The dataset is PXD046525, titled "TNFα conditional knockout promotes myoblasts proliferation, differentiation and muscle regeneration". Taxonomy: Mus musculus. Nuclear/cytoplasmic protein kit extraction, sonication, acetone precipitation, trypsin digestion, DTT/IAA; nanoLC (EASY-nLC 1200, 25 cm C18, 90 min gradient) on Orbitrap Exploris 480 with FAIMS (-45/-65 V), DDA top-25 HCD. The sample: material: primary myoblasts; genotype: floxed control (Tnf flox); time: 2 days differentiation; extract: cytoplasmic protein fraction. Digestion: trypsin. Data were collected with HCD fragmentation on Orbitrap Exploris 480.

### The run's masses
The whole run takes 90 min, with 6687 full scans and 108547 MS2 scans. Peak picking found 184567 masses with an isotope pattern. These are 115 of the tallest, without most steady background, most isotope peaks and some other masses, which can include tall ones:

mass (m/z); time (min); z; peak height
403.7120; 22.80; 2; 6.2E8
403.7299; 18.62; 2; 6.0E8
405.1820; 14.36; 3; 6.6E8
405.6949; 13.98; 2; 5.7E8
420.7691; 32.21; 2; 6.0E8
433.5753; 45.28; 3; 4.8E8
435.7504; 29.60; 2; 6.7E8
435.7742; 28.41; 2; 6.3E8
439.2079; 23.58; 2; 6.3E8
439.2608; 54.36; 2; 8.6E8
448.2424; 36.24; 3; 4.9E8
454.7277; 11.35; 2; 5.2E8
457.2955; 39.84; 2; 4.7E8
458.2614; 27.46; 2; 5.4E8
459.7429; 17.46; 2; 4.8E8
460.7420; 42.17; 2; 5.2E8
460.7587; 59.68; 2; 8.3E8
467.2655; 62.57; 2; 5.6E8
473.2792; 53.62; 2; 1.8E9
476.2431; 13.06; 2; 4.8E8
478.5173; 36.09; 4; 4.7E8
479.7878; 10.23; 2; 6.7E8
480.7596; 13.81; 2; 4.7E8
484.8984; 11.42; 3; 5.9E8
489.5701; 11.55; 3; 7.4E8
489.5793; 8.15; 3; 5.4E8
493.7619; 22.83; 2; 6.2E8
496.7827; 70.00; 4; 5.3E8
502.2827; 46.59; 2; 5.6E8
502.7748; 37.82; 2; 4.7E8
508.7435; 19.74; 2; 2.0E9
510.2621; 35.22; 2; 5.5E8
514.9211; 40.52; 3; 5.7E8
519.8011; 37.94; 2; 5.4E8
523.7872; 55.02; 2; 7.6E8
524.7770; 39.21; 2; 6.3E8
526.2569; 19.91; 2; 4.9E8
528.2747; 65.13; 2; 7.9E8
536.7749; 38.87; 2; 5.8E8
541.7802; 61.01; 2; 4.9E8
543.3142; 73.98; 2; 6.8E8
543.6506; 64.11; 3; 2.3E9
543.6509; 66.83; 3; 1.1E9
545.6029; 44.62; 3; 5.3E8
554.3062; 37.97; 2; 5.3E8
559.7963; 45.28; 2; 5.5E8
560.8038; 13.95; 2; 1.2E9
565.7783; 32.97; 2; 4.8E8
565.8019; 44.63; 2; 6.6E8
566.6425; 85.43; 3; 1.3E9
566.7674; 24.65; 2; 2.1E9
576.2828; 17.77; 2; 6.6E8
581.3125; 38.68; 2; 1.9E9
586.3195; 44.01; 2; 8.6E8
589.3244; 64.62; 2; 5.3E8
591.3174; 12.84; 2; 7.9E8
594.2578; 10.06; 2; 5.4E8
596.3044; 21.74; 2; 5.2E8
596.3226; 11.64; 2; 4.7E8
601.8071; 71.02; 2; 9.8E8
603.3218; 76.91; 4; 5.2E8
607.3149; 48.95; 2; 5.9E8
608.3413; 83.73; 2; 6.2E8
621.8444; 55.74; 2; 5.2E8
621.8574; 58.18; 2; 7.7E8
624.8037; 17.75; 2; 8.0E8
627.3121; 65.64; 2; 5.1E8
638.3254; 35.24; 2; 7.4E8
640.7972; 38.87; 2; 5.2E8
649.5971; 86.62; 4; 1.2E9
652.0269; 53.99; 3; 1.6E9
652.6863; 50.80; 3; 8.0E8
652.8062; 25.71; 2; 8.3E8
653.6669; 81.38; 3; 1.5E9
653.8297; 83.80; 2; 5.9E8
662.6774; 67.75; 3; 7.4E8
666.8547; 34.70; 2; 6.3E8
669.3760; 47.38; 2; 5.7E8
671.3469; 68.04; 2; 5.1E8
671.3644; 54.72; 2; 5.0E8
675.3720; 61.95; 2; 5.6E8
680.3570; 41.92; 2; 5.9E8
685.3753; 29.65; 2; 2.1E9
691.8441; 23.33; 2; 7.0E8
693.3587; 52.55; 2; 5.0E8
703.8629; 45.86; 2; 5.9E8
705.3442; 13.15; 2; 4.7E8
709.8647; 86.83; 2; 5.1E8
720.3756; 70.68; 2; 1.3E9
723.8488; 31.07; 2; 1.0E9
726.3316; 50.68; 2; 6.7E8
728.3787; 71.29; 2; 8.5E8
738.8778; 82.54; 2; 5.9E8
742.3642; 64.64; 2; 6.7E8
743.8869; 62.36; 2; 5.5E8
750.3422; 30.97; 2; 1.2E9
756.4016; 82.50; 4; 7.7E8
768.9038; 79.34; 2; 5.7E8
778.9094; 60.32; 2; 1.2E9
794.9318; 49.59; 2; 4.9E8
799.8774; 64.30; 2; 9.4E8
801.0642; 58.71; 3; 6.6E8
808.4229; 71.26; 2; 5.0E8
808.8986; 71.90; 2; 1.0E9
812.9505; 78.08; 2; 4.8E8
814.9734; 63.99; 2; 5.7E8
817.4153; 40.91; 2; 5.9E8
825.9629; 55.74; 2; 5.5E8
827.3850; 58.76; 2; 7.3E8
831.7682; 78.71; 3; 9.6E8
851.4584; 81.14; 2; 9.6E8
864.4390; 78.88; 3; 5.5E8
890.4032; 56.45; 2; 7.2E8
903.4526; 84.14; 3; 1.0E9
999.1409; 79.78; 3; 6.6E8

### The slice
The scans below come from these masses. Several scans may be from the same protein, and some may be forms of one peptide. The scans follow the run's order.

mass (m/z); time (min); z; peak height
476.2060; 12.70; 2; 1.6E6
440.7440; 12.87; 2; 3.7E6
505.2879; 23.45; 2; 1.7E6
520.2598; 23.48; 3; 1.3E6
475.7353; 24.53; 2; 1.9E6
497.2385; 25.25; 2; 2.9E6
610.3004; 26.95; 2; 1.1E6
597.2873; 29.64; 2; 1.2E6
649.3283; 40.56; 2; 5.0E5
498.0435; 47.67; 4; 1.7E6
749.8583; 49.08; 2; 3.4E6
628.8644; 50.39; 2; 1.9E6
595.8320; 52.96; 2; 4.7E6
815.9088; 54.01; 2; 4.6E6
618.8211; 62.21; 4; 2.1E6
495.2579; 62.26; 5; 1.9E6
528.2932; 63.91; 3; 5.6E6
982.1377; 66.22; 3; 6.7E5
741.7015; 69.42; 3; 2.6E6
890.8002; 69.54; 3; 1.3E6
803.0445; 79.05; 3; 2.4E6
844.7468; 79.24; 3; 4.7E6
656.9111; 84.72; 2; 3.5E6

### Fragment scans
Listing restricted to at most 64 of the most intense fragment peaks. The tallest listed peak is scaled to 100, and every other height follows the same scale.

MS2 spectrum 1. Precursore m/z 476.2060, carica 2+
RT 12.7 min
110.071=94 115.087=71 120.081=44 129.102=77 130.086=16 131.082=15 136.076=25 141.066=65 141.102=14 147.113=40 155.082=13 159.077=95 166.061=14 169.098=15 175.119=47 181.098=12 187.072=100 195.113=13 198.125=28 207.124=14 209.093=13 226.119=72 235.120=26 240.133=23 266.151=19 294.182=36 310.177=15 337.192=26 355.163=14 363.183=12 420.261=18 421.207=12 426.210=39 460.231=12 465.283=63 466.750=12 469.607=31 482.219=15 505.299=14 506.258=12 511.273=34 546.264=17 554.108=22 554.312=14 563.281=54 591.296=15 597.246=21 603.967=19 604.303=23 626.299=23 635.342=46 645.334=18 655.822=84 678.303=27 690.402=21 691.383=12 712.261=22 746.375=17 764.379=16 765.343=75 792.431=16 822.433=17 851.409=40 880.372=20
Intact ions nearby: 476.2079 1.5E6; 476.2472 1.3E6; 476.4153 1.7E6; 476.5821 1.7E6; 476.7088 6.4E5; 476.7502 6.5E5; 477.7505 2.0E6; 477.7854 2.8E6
Interpreted peaks: 147.113: y1, 294.182: y2, 506.258: y4, 563.281: y5, 678.303: y6, 765.343: y7, 880.372: y8, 187.072: b2, 129.102: y1-H2O, 130.086: y1-NH3, 159.077: a2, 120.081: immonium F
Proposed peptide: ADSDGPDFK
P(correct): 0.99
Other contenders: none close
From: Intermembrane lipid transfer protein VPS13C (Vps13c, Q8BX70)

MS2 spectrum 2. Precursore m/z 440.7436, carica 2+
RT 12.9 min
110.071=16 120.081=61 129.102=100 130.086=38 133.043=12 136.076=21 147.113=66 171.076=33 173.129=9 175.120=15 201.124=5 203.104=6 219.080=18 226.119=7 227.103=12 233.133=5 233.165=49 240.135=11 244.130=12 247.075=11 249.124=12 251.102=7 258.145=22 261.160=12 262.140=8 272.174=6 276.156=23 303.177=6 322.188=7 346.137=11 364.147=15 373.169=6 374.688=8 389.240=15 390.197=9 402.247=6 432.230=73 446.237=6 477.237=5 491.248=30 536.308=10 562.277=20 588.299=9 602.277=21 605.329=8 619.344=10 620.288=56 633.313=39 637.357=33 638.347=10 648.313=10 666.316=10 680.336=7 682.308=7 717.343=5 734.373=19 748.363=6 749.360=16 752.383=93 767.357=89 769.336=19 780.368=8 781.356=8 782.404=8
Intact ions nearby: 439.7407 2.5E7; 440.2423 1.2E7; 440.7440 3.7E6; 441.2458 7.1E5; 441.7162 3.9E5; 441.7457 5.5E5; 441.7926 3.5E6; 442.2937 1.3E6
Interpreted peaks: 147.113: y1, 276.156: y2, 389.240: y3, 536.308: y4, 637.357: y5, 752.383: y6, 244.130: b2, 605.329: b5, 734.373: b6, 129.102: y1-H2O, 130.086: y1-NH3, 258.145: y2-H2O, 619.344: y5-H2O, 226.119: b2-H2O, 227.103: b2-NH3, 588.299: b5-NH3, 717.343: b6-NH3, 432.230: p-NH3^2, 477.237: DTFL internal, 491.248: TFLE internal, 120.081: immonium F
Proposed peptide: KDTFLEK
P(correct): 0.99
Other contenders: none close
From: Intermembrane lipid transfer protein VPS13C (Vps13c, Q8BX70)

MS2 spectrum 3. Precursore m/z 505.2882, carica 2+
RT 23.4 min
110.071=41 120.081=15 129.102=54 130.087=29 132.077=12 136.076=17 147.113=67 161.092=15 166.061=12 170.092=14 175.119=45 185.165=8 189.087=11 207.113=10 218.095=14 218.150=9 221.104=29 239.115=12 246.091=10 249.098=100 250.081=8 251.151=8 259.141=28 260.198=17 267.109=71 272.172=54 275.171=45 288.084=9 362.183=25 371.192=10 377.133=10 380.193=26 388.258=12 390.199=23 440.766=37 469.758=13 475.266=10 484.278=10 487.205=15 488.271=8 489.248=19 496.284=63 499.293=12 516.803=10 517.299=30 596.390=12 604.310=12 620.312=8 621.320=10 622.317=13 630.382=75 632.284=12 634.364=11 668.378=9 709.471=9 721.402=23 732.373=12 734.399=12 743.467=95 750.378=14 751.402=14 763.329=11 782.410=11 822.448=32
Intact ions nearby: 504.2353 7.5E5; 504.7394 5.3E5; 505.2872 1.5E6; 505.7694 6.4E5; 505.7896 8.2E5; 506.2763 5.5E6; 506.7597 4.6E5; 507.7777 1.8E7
Interpreted peaks: 147.113: y1, 260.198: y2, 388.258: y3, 517.299: y4, 630.382: y5, 743.467: y6, 440.766: y7^2, 267.109: b2, 380.193: b3, 622.317: b5, 750.378: b6, 129.102: y1-H2O, 130.087: y1-NH3, 249.098: b2-H2O, 362.183: b3-H2O, 475.266: b4-H2O, 604.310: b5-H2O, 732.373: b6-H2O, 239.115: a2, 496.284: p-H2O^2, 251.151: HI internal, 371.192: LEQ internal, 484.278: ILEQ internal, 110.071: immonium H
Proposed peptide: EHILEQLK
P(correct): 0.99
Other contenders: none close
From: Intermembrane lipid transfer protein VPS13C (Vps13c, Q8BX70)

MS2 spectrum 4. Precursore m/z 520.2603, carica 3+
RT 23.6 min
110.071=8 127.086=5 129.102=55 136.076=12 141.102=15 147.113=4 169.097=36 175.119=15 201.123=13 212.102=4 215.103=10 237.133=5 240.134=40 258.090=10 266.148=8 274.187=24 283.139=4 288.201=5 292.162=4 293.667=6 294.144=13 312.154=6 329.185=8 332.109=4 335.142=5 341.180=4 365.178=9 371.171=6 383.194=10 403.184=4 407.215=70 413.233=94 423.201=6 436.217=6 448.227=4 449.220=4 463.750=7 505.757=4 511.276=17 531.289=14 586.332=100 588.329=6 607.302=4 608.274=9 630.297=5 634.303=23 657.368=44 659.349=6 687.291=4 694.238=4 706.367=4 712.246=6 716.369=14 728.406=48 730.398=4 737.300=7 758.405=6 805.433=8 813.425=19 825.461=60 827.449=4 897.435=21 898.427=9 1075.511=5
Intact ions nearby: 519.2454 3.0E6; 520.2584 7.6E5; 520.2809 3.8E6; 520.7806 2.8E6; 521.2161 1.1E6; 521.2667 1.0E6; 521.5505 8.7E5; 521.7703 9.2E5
Interpreted peaks: 175.119: y1, 687.291: y5, 897.435: y7, 449.220: y7^2, 505.757: y8^2, 634.303: y10^2, 423.201: y10^3, 292.162: b2, 335.142: y5-H2O^2, 110.071: immonium H, 136.076: immonium Y
Proposed peptide: YKPC[+57.0215]LPLHTNC[+57.0215]R
P(correct): 0.90
Other contenders: none close
From: Intermembrane lipid transfer protein VPS13C (Vps13c, Q8BX70)

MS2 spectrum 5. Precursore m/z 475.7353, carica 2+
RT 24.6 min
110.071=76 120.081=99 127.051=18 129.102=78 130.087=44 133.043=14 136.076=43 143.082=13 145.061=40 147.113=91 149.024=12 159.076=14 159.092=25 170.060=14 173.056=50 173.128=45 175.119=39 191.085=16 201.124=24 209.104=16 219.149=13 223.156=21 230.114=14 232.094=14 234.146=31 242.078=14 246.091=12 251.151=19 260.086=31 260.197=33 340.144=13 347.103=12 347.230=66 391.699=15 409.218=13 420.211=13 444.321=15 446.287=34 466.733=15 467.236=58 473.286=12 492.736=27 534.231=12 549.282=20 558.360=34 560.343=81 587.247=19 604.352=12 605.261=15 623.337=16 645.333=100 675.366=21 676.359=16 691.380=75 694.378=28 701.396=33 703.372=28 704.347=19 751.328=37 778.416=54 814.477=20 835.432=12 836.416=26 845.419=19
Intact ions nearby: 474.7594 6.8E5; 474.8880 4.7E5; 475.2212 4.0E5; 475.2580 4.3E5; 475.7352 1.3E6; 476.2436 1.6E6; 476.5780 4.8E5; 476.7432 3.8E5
Interpreted peaks: 147.113: y1, 260.197: y2, 347.230: y3, 560.343: y5, 691.380: y6, 778.416: y7, 835.432: y8, 173.056: b2, 260.086: b3, 129.102: y1-H2O, 130.087: y1-NH3, 409.218: y8-H2O^2, 242.078: b3-H2O, 145.061: a2, 232.094: a3, 466.733: p-H2O^2
Proposed peptide: DGSMNVSLK
P(correct): 0.99
Other contenders: none close
From: Intermembrane lipid transfer protein VPS13C (Vps13c, Q8BX70)

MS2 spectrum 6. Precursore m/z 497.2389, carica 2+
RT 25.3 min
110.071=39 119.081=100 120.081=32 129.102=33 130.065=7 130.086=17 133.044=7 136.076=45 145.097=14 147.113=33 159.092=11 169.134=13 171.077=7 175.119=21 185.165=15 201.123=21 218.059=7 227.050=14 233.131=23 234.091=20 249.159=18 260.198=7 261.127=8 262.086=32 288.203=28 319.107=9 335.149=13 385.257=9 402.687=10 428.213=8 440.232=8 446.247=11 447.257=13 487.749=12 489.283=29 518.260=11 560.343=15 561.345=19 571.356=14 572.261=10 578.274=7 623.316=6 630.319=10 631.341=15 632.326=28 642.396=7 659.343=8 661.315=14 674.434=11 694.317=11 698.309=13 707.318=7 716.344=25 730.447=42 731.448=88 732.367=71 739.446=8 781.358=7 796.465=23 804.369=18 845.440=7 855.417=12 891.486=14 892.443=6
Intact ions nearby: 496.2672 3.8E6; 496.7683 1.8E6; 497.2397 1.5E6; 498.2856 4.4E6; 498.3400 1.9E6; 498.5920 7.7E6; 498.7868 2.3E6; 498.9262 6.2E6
Interpreted peaks: 175.119: y1, 288.203: y2, 518.260: y4, 631.341: y5, 262.086: b2, 234.091: a2, 133.044: immonium C(cam)
Proposed peptide: TC[+57.0215]TLDDLR
P(correct): 0.75
Other contenders: none close
From: Intermembrane lipid transfer protein VPS13C (Vps13c, Q8BX70), if the peptide is right

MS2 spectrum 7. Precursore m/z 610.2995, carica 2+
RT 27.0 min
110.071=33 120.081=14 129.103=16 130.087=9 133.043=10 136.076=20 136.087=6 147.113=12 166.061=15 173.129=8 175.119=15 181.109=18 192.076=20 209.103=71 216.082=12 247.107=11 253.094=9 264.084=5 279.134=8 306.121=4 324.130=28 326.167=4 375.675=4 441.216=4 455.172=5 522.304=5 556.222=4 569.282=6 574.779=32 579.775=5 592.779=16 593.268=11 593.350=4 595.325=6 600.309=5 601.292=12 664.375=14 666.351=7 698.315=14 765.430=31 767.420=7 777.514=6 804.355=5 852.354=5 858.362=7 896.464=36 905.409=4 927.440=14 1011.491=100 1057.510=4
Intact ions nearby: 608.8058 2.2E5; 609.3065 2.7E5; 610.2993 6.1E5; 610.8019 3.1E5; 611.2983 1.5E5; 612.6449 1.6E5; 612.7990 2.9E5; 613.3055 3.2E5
Interpreted peaks: 175.119: y1, 522.304: y4, 664.375: y6, 765.430: y7, 896.464: y8, 1011.491: y9, 574.779: y10^2, 209.103: b2, 324.130: b3, 455.172: b4, 556.222: b5, 306.121: b3-H2O, 181.109: a2, 601.292: p-H2O^2, 253.094: HD internal, 110.071: immonium H, 136.076: immonium Y
Proposed peptide: AHDMTAAAYLR
P(correct): 0.99
Other contenders: none close
From: Intermembrane lipid transfer protein VPS13C (Vps13c, Q8BX70)

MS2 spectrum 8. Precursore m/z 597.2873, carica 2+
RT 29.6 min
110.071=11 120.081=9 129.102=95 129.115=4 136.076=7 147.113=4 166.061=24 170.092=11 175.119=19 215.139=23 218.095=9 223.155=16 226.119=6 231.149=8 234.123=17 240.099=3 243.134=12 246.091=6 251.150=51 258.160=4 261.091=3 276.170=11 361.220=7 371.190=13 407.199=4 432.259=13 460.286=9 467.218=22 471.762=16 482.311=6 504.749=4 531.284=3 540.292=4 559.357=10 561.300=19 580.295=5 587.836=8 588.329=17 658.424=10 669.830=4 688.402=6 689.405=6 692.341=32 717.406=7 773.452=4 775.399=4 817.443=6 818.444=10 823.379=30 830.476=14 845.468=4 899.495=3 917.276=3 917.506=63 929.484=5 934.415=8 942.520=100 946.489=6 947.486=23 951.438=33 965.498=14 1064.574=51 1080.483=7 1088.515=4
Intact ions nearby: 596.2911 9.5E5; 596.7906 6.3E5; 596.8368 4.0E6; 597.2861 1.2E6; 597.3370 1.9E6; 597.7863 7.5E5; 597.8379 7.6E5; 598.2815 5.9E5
Interpreted peaks: 175.119: y1, 361.220: y3, 432.259: y4, 561.300: y5, 692.341: y6, 823.379: y7, 951.438: y8, 1080.483: y9, 243.134: b2, 371.190: b3, 934.415: y8-NH3, 467.218: y8-H2O^2, 215.139: a2, 129.115: immonium R
Proposed peptide: LEQMMEASVR
P(correct): 0.99
Other contenders: none close
From: Intermembrane lipid transfer protein VPS13C (Vps13c, Q8BX70)
Another precursor seems to contribute: KFSGDVVLTAR, charge 2, m/z 596.84; its peaks: 276.170: b2, 460.286: y4, 559.357: y5, 658.424: y6, 773.452: y7, 830.476: y8, 917.506: y9, 1064.574: y10

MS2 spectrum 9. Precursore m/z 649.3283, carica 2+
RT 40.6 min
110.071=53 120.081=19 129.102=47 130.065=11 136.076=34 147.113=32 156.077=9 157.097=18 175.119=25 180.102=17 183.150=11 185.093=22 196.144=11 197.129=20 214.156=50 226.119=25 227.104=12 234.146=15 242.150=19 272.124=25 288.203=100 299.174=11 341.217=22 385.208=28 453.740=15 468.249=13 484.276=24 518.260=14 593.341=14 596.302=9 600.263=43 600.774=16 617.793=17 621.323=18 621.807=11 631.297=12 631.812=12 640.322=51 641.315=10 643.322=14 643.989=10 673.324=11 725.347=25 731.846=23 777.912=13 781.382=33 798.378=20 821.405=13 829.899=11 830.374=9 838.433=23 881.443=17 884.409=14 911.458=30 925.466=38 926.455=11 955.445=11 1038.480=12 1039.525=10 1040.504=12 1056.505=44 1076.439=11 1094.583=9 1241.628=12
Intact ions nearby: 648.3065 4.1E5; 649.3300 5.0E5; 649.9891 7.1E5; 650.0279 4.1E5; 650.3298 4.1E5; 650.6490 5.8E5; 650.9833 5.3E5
Interpreted peaks: 147.113: y1, 234.146: y2, 468.249: y4, 596.302: y5, 725.347: y6, 838.433: y7, 925.466: y8, 1056.505: y9, 242.150: b2, 129.102: y1-H2O, 821.405: y7-NH3, 214.156: a2, 640.322: p-H2O^2, 136.076: immonium Y
Proposed peptide: QIMSLEQAYSK
P(correct): 0.99
Other contenders: none close
From: Intermembrane lipid transfer protein VPS13C (Vps13c, Q8BX70)

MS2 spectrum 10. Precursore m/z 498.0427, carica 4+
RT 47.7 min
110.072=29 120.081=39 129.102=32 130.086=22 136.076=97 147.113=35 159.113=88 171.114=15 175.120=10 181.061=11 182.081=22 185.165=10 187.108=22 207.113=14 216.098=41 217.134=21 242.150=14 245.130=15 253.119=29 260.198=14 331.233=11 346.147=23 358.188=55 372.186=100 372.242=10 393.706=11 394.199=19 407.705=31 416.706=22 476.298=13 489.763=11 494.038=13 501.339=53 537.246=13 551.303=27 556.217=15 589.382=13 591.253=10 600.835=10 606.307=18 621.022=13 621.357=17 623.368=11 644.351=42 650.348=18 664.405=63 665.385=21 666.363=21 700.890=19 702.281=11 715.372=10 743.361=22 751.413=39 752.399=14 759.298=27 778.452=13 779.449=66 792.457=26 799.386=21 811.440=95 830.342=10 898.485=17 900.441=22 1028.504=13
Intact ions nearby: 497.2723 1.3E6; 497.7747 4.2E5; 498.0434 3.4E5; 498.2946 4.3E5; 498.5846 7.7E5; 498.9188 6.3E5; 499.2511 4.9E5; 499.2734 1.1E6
Interpreted peaks: 147.113: y1, 260.198: y2, 600.835: y11^2, 644.351: y12^2, 700.890: y13^2, 621.022: y17^3, 476.298: b4, 589.382: b5, 129.102: y1-H2O, 130.086: y1-NH3, 110.072: immonium H, 621.357: y17^3 iso1
Proposed peptide: KPIHLISSSDRPGLDLLK
P(correct): 0.90
Other contenders: none close
From: Intermembrane lipid transfer protein VPS13C (Vps13c, Q8BX70)

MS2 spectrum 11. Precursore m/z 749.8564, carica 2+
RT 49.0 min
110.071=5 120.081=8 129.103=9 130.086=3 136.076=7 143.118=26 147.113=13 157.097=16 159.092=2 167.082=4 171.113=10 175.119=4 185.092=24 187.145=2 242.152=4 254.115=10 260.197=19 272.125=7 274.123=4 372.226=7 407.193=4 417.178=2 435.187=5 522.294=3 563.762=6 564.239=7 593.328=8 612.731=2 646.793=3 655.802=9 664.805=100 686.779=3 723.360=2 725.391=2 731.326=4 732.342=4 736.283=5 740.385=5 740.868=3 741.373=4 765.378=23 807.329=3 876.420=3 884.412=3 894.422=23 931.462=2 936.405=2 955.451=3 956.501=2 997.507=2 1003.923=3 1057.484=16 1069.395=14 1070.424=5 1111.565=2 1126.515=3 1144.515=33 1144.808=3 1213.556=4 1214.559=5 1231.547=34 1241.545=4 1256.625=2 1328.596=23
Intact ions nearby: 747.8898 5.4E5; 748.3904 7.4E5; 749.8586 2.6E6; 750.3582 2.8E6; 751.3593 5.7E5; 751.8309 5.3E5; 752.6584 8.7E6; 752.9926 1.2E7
Interpreted peaks: 147.113: y1, 260.197: y2, 522.294: y4, 593.328: y5, 765.378: y7, 894.422: y8, 1057.484: y9, 1144.515: y10, 1231.547: y11, 1328.596: y12, 664.805: y12^2, 171.113: b2, 129.103: y1-H2O, 130.086: y1-NH3, 1126.515: y10-H2O, 563.762: y10-H2O^2, 655.802: y12-H2O^2, 143.118: a2, 157.097: PS-CO internal, 167.082: PS-H2O internal, 185.092: PS internal, 254.115: PSS-H2O internal, 272.125: PSS internal, 435.187: PSSY internal, 120.081: immonium F, 136.076: immonium Y
Proposed peptide: AVPSSYEGDAFDLK
P(correct): 0.99
Other contenders: none close
From: Intermembrane lipid transfer protein VPS13C (Vps13c, Q8BX70)

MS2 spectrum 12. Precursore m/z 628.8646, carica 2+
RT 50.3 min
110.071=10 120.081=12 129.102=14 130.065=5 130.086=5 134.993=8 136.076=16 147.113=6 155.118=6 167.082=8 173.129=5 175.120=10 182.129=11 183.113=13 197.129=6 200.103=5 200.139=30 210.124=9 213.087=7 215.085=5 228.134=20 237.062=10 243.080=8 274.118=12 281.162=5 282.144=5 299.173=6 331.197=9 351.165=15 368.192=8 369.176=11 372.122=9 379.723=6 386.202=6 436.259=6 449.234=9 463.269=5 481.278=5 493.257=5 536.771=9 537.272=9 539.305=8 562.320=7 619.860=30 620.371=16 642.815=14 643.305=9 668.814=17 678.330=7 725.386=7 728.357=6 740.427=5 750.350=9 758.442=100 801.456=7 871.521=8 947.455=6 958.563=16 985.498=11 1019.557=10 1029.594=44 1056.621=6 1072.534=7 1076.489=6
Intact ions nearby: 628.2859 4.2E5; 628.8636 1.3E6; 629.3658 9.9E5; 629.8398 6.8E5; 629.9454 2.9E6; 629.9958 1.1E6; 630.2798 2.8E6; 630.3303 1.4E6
Interpreted peaks: 147.113: y1, 449.234: y5, 562.320: y6, 331.197: y7^2, 758.442: y8, 379.723: y8^2, 871.521: y9, 436.259: y9^2, 958.563: y10, 1029.594: y11, 228.134: b2, 299.173: b3, 386.202: b4, 129.102: y1-H2O, 130.086: y1-NH3, 740.427: y8-H2O, 210.124: b2-H2O, 281.162: b3-H2O, 282.144: b3-NH3, 368.192: b4-H2O, 369.176: b4-NH3, 481.278: b5-H2O, 200.139: a2, 619.860: p-H2O^2, 197.129: PV internal
Proposed peptide: QVASIPVLSGGTK
P(correct): 0.99
Other contenders: none close
From: Intermembrane lipid transfer protein VPS13C (Vps13c, Q8BX70)

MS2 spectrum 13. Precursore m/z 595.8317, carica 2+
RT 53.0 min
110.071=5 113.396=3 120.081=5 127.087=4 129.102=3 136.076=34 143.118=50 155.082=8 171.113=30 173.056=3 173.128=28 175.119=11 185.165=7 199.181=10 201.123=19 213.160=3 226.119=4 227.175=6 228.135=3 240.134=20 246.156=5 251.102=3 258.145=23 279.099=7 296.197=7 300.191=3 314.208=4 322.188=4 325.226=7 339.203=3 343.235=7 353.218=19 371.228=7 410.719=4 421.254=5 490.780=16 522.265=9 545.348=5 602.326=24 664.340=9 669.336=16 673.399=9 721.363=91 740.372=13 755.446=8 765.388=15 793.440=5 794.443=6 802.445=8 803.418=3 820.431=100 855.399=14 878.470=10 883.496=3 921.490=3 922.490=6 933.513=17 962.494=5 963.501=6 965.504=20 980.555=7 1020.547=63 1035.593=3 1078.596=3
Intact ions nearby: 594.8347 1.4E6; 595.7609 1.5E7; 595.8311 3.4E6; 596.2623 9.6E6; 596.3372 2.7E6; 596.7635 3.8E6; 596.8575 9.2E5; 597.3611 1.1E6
Interpreted peaks: 175.119: y1, 322.188: y2, 421.254: y3, 664.340: y5, 721.363: y6, 820.431: y7, 410.719: y7^2, 933.513: y8, 1020.547: y9, 171.113: b2, 258.145: b3, 371.228: b4, 240.134: b3-H2O, 353.218: b4-H2O, 143.118: a2, 343.235: a4, 173.128: SI-CO internal, 185.165: IV-CO internal, 201.123: SI internal, 213.160: IV internal, 300.191: VSI internal, 120.081: immonium F
Proposed peptide: AVSIVGNEVFR
P(correct): 0.99
Other contenders: none close
From: Intermembrane lipid transfer protein VPS13C (Vps13c, Q8BX70)
Another precursor seems to contribute: GDYDAFFEAR, charge 2, m/z 595.76; its peaks: 173.056: b2, 246.156: y2, 522.265: y4, 669.336: y5, 740.372: y6, 855.399: y7

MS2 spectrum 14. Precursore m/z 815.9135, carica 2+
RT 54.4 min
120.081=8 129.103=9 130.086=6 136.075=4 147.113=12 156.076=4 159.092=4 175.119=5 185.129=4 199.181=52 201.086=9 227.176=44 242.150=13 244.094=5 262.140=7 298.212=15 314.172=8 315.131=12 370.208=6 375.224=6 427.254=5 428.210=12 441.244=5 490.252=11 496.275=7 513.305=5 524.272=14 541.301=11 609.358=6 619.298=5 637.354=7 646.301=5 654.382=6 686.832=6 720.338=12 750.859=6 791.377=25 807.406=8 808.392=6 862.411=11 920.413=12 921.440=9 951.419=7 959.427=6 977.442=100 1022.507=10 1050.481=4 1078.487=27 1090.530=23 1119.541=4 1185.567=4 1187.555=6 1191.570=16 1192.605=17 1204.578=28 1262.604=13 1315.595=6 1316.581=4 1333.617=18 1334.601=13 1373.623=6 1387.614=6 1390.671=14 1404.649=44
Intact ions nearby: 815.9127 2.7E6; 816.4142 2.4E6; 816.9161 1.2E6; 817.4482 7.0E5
Interpreted peaks: 147.113: y1, 262.140: y2, 375.224: y3, 490.252: y4, 619.298: y5, 720.338: y6, 791.377: y7, 920.413: y8, 977.442: y9, 1090.530: y10, 1204.578: y11, 1333.617: y12, 1404.649: y13, 227.176: b2, 298.212: b3, 427.254: b4, 541.301: b5, 654.382: b6, 129.103: y1-H2O, 130.086: y1-NH3, 959.427: y9-H2O, 1187.555: y11-NH3, 1315.595: y12-H2O, 1316.581: y12-NH3, 1387.614: y13-NH3, 750.859: y14-NH3^2, 524.272: b5-NH3, 637.354: b6-NH3, 199.181: a2, 513.305: a5, 807.406: p-NH3^2, 185.129: LA internal, 201.086: AE internal, 244.094: EN internal, 314.172: LAE internal, 315.131: AEN internal
Proposed peptide: ILAENLGEATEDLDK
P(correct): 0.99
Other contenders: none close
From: Intermembrane lipid transfer protein VPS13C (Vps13c, Q8BX70)

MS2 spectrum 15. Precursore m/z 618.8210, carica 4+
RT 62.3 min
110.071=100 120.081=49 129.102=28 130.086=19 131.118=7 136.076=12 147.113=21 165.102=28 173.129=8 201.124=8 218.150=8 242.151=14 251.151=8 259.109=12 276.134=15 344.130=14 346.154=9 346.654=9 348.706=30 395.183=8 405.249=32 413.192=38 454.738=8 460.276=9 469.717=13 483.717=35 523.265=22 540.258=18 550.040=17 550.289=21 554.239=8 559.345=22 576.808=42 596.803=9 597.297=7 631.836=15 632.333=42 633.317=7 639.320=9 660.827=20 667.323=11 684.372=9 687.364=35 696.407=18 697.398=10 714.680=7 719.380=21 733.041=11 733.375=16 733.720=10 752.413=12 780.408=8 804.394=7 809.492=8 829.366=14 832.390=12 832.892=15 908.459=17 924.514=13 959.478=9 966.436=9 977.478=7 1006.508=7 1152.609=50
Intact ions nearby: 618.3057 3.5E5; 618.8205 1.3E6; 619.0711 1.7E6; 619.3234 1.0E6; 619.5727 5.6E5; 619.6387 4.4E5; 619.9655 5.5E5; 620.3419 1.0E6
Interpreted peaks: 147.113: y1, 218.150: y2, 460.276: y4, 559.345: y5, 696.407: y6, 348.706: y6^2, 809.492: y7, 405.249: y7^2, 924.514: y8, 1152.609: y10, 576.808: y10^2, 687.364: y18^3, 733.041: y19^3, 550.040: y19^4, 276.134: b2, 413.192: b3, 829.366: b7, 483.717: b8^2, 540.258: b9^2, 596.803: b10^2, 660.827: b11^2, 832.390: b14^2, 714.680: b18^3, 129.102: y1-H2O, 130.086: y1-NH3, 201.124: y2-NH3, 631.836: y11-H2O^2, 259.109: b2-NH3, 395.183: b3-H2O, 242.151: LQ internal, 251.151: HI internal, 344.130: PMD internal, 554.239: PSTMH internal, 667.323: PSTMHI internal, 110.071: immonium H, 120.081: immonium F, 550.289: y19^4 iso1, 733.375: y19^3 iso1, 832.892: b14^2 iso1
Proposed peptide: FQHPSTMHILQPMDIHVELAK
P(correct): 0.99
Other contenders: none close
From: Intermembrane lipid transfer protein VPS13C (Vps13c, Q8BX70)

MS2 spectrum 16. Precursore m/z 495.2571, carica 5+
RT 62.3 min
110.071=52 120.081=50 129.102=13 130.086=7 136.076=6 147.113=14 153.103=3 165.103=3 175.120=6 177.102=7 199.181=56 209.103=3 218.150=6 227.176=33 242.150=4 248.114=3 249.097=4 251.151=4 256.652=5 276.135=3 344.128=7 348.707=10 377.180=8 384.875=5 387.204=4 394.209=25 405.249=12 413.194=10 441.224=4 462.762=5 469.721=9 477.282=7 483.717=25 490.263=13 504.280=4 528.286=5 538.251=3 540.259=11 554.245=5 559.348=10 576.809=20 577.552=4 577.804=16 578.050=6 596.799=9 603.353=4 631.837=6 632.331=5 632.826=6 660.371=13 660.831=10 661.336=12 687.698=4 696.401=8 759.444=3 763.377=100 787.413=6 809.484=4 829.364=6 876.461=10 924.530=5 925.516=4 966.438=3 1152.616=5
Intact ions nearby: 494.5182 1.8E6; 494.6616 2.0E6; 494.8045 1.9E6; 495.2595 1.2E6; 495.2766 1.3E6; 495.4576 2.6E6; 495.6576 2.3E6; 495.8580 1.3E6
The same neutral mass as scan 15, at another charge and at about the same time. Recurring here: scan 15's y2, y5, y6, y6^2, y7, y7^2, y10 and y10^2.
Interpreted peaks: 147.113: y1, 218.150: y2, 559.348: y5, 696.401: y6, 348.707: y6^2, 809.484: y7, 405.249: y7^2, 462.762: y8^2, 528.286: y9^2, 1152.616: y10, 576.809: y10^2, 384.875: y10^3, 276.135: b2, 413.194: b3, 829.364: b7, 966.438: b8, 483.717: b8^2, 540.259: b9^2, 596.799: b10^2, 660.831: b11^2, 129.102: y1-H2O, 130.086: y1-NH3, 631.837: y11-H2O^2, 632.331: y11-NH3^2, 199.181: IL-CO internal, 227.176: IL internal, 242.150: LQ internal, 251.151: HI internal, 344.128: PMD internal, 110.071: immonium H, 120.081: immonium F, 661.336: b11^2 iso1
Proposed peptide: FQHPSTMHILQPMDIHVELAK
P(correct): 0.99
Other contenders: none close
From: Intermembrane lipid transfer protein VPS13C (Vps13c, Q8BX70)

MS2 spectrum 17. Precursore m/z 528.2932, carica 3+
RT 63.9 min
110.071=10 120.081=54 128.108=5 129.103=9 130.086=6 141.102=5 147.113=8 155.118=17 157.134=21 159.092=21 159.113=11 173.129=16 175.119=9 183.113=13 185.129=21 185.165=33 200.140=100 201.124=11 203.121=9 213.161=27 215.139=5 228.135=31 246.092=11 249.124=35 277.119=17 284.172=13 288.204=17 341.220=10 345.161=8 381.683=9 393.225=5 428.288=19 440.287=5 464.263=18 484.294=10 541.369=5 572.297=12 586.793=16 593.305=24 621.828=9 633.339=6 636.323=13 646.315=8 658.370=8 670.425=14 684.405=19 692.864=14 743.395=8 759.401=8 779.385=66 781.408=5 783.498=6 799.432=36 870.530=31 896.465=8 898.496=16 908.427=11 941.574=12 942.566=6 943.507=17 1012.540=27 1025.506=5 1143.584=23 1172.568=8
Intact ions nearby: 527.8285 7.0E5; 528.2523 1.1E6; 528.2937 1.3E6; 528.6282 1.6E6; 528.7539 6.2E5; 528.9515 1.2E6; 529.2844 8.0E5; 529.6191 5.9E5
Interpreted peaks: 147.113: y1, 284.172: y2, 684.405: y6, 799.432: y7, 898.496: y8, 1012.540: y9, 1143.584: y10, 572.297: y10^2, 621.828: y11^2, 228.135: b2, 341.220: b3, 440.287: b4, 129.103: y1-H2O, 130.086: y1-NH3, 200.140: a2, 345.161: VMN internal, 110.071: immonium H
Proposed peptide: NIIVMNVDSLSIHK
P(correct): 0.99
Other contenders: none close
From: Intermembrane lipid transfer protein VPS13C (Vps13c, Q8BX70)
Another precursor seems to contribute: VTLVFEHIDQDLR, charge 3, m/z 528.95; its peaks: 175.119: y1, 201.124: b2, 288.204: y2, 646.315: y5, 759.401: y6, 896.465: y7, 1025.506: y8, 1172.568: y9

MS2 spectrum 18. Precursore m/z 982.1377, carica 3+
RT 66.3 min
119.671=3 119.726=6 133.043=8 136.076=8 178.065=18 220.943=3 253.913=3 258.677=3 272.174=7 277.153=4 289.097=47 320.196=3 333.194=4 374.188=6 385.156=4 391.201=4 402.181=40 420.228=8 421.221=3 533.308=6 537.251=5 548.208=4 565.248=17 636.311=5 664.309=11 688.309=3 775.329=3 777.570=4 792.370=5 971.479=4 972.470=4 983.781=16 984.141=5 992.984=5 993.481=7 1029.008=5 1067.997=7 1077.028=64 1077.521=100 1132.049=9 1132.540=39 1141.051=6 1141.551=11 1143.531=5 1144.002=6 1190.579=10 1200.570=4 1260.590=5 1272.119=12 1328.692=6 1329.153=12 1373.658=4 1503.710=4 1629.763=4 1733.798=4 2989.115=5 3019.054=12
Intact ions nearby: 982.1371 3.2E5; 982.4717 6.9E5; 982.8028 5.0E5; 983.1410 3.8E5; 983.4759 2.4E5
Interpreted peaks: 333.194: y2, 420.228: y3, 533.308: y4, 971.479: y8, 992.984: y17^2, 1077.028: y19^2, 1141.051: y20^2, 1190.579: y21^2, 1272.119: y22^2, 289.097: b2, 402.181: b3, 565.248: b4, 664.309: b5, 792.370: b6, 1067.997: y19-H2O^2, 1132.049: y20-H2O^2, 1132.540: y20-NH3^2, 385.156: b3-NH3, 548.208: b4-NH3, 133.043: a1, 374.188: a3, 537.251: a4, 277.153: LY internal, 391.201: YVQ internal, 136.076: immonium Y, 993.481: y17^2 iso1, 1077.521: y19^2 iso1, 1141.551: y20^2 iso1
Proposed peptide: C[+57.0215]QLYVQPAGGLEQQYTHSSTYISWK
P(correct): 0.90
Other contenders: none close
From: Intermembrane lipid transfer protein VPS13C (Vps13c, Q8BX70)

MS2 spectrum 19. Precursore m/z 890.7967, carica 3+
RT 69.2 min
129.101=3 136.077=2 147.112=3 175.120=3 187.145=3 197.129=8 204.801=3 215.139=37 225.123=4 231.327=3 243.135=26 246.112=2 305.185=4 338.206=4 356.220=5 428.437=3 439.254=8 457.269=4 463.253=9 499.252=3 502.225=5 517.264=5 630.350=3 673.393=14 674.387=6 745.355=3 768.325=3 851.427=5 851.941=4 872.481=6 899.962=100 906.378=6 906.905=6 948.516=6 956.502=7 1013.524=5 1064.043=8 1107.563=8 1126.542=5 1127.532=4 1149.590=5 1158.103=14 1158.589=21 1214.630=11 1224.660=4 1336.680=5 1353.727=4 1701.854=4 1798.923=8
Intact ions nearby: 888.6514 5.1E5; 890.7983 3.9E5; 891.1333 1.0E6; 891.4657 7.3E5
Interpreted peaks: 147.112: y1, 305.185: y3, 463.253: y5, 673.393: y7, 948.516: y9, 1224.660: y11, 1701.854: y15, 851.427: y15^2, 1798.923: y16, 899.962: y16^2, 956.502: y17^2, 1013.524: y18^2, 1064.043: y19^2, 1107.563: y20^2, 1158.103: y21^2, 1214.630: y22^2, 243.135: b2, 356.220: b3, 457.269: b4, 872.481: b8, 129.101: y1-H2O, 1149.590: y21-NH3^2, 225.123: b2-H2O, 338.206: b3-H2O, 439.254: b4-H2O, 215.139: a2, 136.077: immonium Y
Proposed peptide: EILTSTNIPPDHQYIFQPISASAK
P(correct): 0.99
Other contenders: none close
From: Intermembrane lipid transfer protein VPS13C (Vps13c, Q8BX70)

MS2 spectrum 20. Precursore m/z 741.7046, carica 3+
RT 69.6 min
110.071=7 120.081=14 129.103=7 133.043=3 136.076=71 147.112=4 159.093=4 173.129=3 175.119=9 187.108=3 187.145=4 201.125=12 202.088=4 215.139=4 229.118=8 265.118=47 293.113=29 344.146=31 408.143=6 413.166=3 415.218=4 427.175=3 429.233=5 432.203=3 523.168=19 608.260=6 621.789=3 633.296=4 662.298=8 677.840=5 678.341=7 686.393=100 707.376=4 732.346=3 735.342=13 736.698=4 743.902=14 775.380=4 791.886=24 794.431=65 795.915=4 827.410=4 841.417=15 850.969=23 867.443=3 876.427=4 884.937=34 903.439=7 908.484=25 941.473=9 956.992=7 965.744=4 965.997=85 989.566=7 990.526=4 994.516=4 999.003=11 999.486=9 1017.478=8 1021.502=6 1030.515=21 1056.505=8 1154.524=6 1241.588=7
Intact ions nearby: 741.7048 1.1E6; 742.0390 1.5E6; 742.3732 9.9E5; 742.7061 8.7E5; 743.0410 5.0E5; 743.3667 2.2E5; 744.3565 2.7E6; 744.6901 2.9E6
Interpreted peaks: 175.119: y1, 989.566: y9, 686.393: y12^2, 743.902: y13^2, 794.431: y14^2, 850.969: y15^2, 908.484: y16^2, 965.997: y17^2, 1030.515: y18^2, 293.113: b2, 408.143: b3, 523.168: b4, 956.992: y17-H2O^2, 1021.502: y18-H2O^2, 265.118: a2, 173.129: LS-CO internal, 187.145: IT-CO internal, 201.125: LS internal, 215.139: IT internal, 120.081: immonium F, 136.076: immonium Y
Proposed peptide: YEDDITDPERPLSFGVTLR
P(correct): 0.99
Other contenders: none close
From: Intermembrane lipid transfer protein VPS13C (Vps13c, Q8BX70)
Another precursor seems to contribute: LDDLSVLDLSHNQLTEC[+57.0215]PR, charge 3, m/z 742.37; its peaks: 229.118: b2, 344.146: b3, 432.203: y3, 662.298: y5, 775.380: y6, 903.439: y7, 1017.478: y8

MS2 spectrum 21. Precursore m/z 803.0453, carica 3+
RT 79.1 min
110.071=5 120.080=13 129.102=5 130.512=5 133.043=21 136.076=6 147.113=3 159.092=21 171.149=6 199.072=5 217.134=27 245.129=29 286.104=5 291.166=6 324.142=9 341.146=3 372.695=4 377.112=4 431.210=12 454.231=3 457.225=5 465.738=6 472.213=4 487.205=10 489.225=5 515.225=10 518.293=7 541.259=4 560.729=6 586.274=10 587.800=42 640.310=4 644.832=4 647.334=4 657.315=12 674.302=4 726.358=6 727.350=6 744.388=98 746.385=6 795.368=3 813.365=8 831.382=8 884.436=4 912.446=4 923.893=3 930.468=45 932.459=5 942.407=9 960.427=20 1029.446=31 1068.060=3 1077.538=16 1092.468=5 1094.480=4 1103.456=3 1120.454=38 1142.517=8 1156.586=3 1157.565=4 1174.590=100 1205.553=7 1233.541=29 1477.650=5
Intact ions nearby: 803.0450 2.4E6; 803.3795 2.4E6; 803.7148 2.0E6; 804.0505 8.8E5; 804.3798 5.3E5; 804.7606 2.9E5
Interpreted peaks: 147.113: y1, 291.166: y3, 518.293: y5, 647.334: y6, 744.388: y7, 372.695: y7^2, 930.468: y8, 465.738: y8^2, 1077.538: y9, 1174.590: y10, 587.800: y10^2, 324.142: b2, 487.205: b3, 586.274: b4, 657.315: b5, 831.382: b7, 960.427: b8, 1120.454: b9, 560.729: b9^2, 1233.541: b10, 1477.650: b12, 129.102: y1-H2O, 727.350: y7-NH3, 912.446: y8-H2O, 457.225: y8-NH3^2, 1156.586: y10-H2O, 1157.565: y10-NH3, 813.365: b7-H2O, 942.407: b8-H2O, 217.134: PF-CO internal, 245.129: PF internal, 341.146: PEN internal, 377.112: SEC[+57.0215] internal, 431.210: PFW internal, 454.231: PENL internal, 541.259: PENLS internal, 110.071: immonium H, 120.080: immonium F, 133.043: immonium C(cam), 136.076: immonium Y, 159.092: immonium W
Proposed peptide: WHYVASSEC[+57.0215]IPFWPENLSGK
P(correct): 0.99
Other contenders: none close
From: Intermembrane lipid transfer protein VPS13C (Vps13c, Q8BX70)

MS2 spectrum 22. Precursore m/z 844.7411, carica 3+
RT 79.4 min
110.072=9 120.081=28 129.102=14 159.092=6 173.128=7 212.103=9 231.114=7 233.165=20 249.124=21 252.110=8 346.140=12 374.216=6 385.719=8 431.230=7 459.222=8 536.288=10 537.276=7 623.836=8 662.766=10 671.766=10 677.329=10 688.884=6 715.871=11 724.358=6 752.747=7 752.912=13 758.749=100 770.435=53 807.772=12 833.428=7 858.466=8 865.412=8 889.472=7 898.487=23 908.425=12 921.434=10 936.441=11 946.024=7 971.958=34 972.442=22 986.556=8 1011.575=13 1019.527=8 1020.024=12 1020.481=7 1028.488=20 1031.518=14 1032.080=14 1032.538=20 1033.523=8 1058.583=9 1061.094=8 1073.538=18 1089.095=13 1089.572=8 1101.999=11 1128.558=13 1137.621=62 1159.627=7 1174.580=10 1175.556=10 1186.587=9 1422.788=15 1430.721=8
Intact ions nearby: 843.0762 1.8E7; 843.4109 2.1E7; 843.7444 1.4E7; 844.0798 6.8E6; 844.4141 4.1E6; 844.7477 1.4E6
Interpreted peaks: 1073.538: y9, 537.276: y9^2, 1174.580: y10, 921.434: y15^2, 1028.488: y17^2, 1128.558: y19^2, 971.958: b16^2, 129.102: y1-H2O, 346.140: b3-H2O, 459.222: b4-H2O, 1020.481: b17-NH3^2, 249.124: a2, 110.072: immonium H, 120.081: immonium F, 159.092: immonium W
Proposed peptide: EFSLLTTNEHWTPC[+57.0215]ILNEAEK
P(correct): 0.90
Other contenders: none close
From: Intermembrane lipid transfer protein VPS13C (Vps13c, Q8BX70)

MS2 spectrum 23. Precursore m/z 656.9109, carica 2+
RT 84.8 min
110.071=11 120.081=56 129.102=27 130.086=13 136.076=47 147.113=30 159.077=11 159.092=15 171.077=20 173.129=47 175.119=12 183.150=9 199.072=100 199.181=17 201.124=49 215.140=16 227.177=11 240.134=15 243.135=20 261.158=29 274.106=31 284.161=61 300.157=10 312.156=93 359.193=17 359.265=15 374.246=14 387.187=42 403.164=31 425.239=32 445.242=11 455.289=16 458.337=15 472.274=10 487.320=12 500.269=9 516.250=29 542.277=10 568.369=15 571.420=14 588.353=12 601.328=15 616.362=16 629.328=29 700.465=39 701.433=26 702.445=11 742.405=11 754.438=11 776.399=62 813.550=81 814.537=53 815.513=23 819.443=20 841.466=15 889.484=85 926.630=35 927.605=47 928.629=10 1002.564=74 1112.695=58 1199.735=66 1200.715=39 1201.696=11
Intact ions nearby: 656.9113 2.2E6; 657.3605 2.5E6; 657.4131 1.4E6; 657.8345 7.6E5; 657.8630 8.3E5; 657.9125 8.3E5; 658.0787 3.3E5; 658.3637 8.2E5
Interpreted peaks: 147.113: y1, 359.265: y3, 458.337: y4, 571.420: y5, 700.465: y6, 813.550: y7, 926.630: y8, 1112.695: y10, 1199.735: y11, 201.124: b2, 387.187: b4, 500.269: b5, 742.405: b7, 129.102: y1-H2O, 130.086: y1-NH3, 240.134: b3-H2O, 173.129: a2, 359.193: a4, 274.106: SGE internal, 300.157: GEI internal, 455.289: IELV internal
Proposed peptide: ISGEIIELVLVK
P(correct): 0.99
Other contenders: none close
From: Intermembrane lipid transfer protein VPS13C (Vps13c, Q8BX70)

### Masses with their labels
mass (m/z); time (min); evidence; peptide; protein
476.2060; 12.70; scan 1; ADSDGPDFK; Vps13c
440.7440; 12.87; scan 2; KDTFLEK; Vps13c
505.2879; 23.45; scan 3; EHILEQLK; Vps13c
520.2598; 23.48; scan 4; YKPC[+57.0215]LPLHTNC[+57.0215]R; Vps13c
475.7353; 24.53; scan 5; DGSMNVSLK; Vps13c
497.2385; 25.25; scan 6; TC[+57.0215]TLDDLR (uncertain); Vps13c, if the peptide is right
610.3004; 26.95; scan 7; AHDMTAAAYLR; Vps13c
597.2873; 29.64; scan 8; LEQMMEASVR; Vps13c
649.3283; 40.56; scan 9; QIMSLEQAYSK; Vps13c
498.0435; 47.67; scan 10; KPIHLISSSDRPGLDLLK; Vps13c
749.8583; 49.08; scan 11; AVPSSYEGDAFDLK; Vps13c
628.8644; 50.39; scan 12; QVASIPVLSGGTK; Vps13c
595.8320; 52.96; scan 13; AVSIVGNEVFR; Vps13c
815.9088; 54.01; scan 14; ILAENLGEATEDLDK; Vps13c
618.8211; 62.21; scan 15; FQHPSTMHILQPMDIHVELAK; Vps13c
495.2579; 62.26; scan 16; FQHPSTMHILQPMDIHVELAK; Vps13c
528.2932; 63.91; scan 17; NIIVMNVDSLSIHK; Vps13c
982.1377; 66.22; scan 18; C[+57.0215]QLYVQPAGGLEQQYTHSSTYISWK; Vps13c
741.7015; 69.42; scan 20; YEDDITDPERPLSFGVTLR; Vps13c
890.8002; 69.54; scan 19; EILTSTNIPPDHQYIFQPISASAK; Vps13c
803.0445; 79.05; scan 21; WHYVASSEC[+57.0215]IPFWPENLSGK; Vps13c
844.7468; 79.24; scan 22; EFSLLTTNEHWTPC[+57.0215]ILNEAEK; Vps13c
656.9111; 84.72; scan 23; ISGEIIELVLVK; Vps13c

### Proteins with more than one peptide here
- Scans 1, 2, 3, 4, 5, 7, 8, 9, 10, 11, 12, 13, 14, 15, 16, 17, 18, 19, 20, 21, 22 and 23: 21 peptides of Intermembrane lipid transfer protein VPS13C (Vps13c, Q8BX70). These scans cover residues 179-185, 205-244, 272-279, 281-304, 360-371, 771-791, 845-857, 974-991, 1144-1154, 1364-1378, 1463-1473, 1511-1519, 1584-1597, 1643-1656, 1981-1989, 2138-2147, 2583-2607, 2701-2712, 2893-2912 and 3129-3139 of its 3748 residues. Scan 6 may belong here too.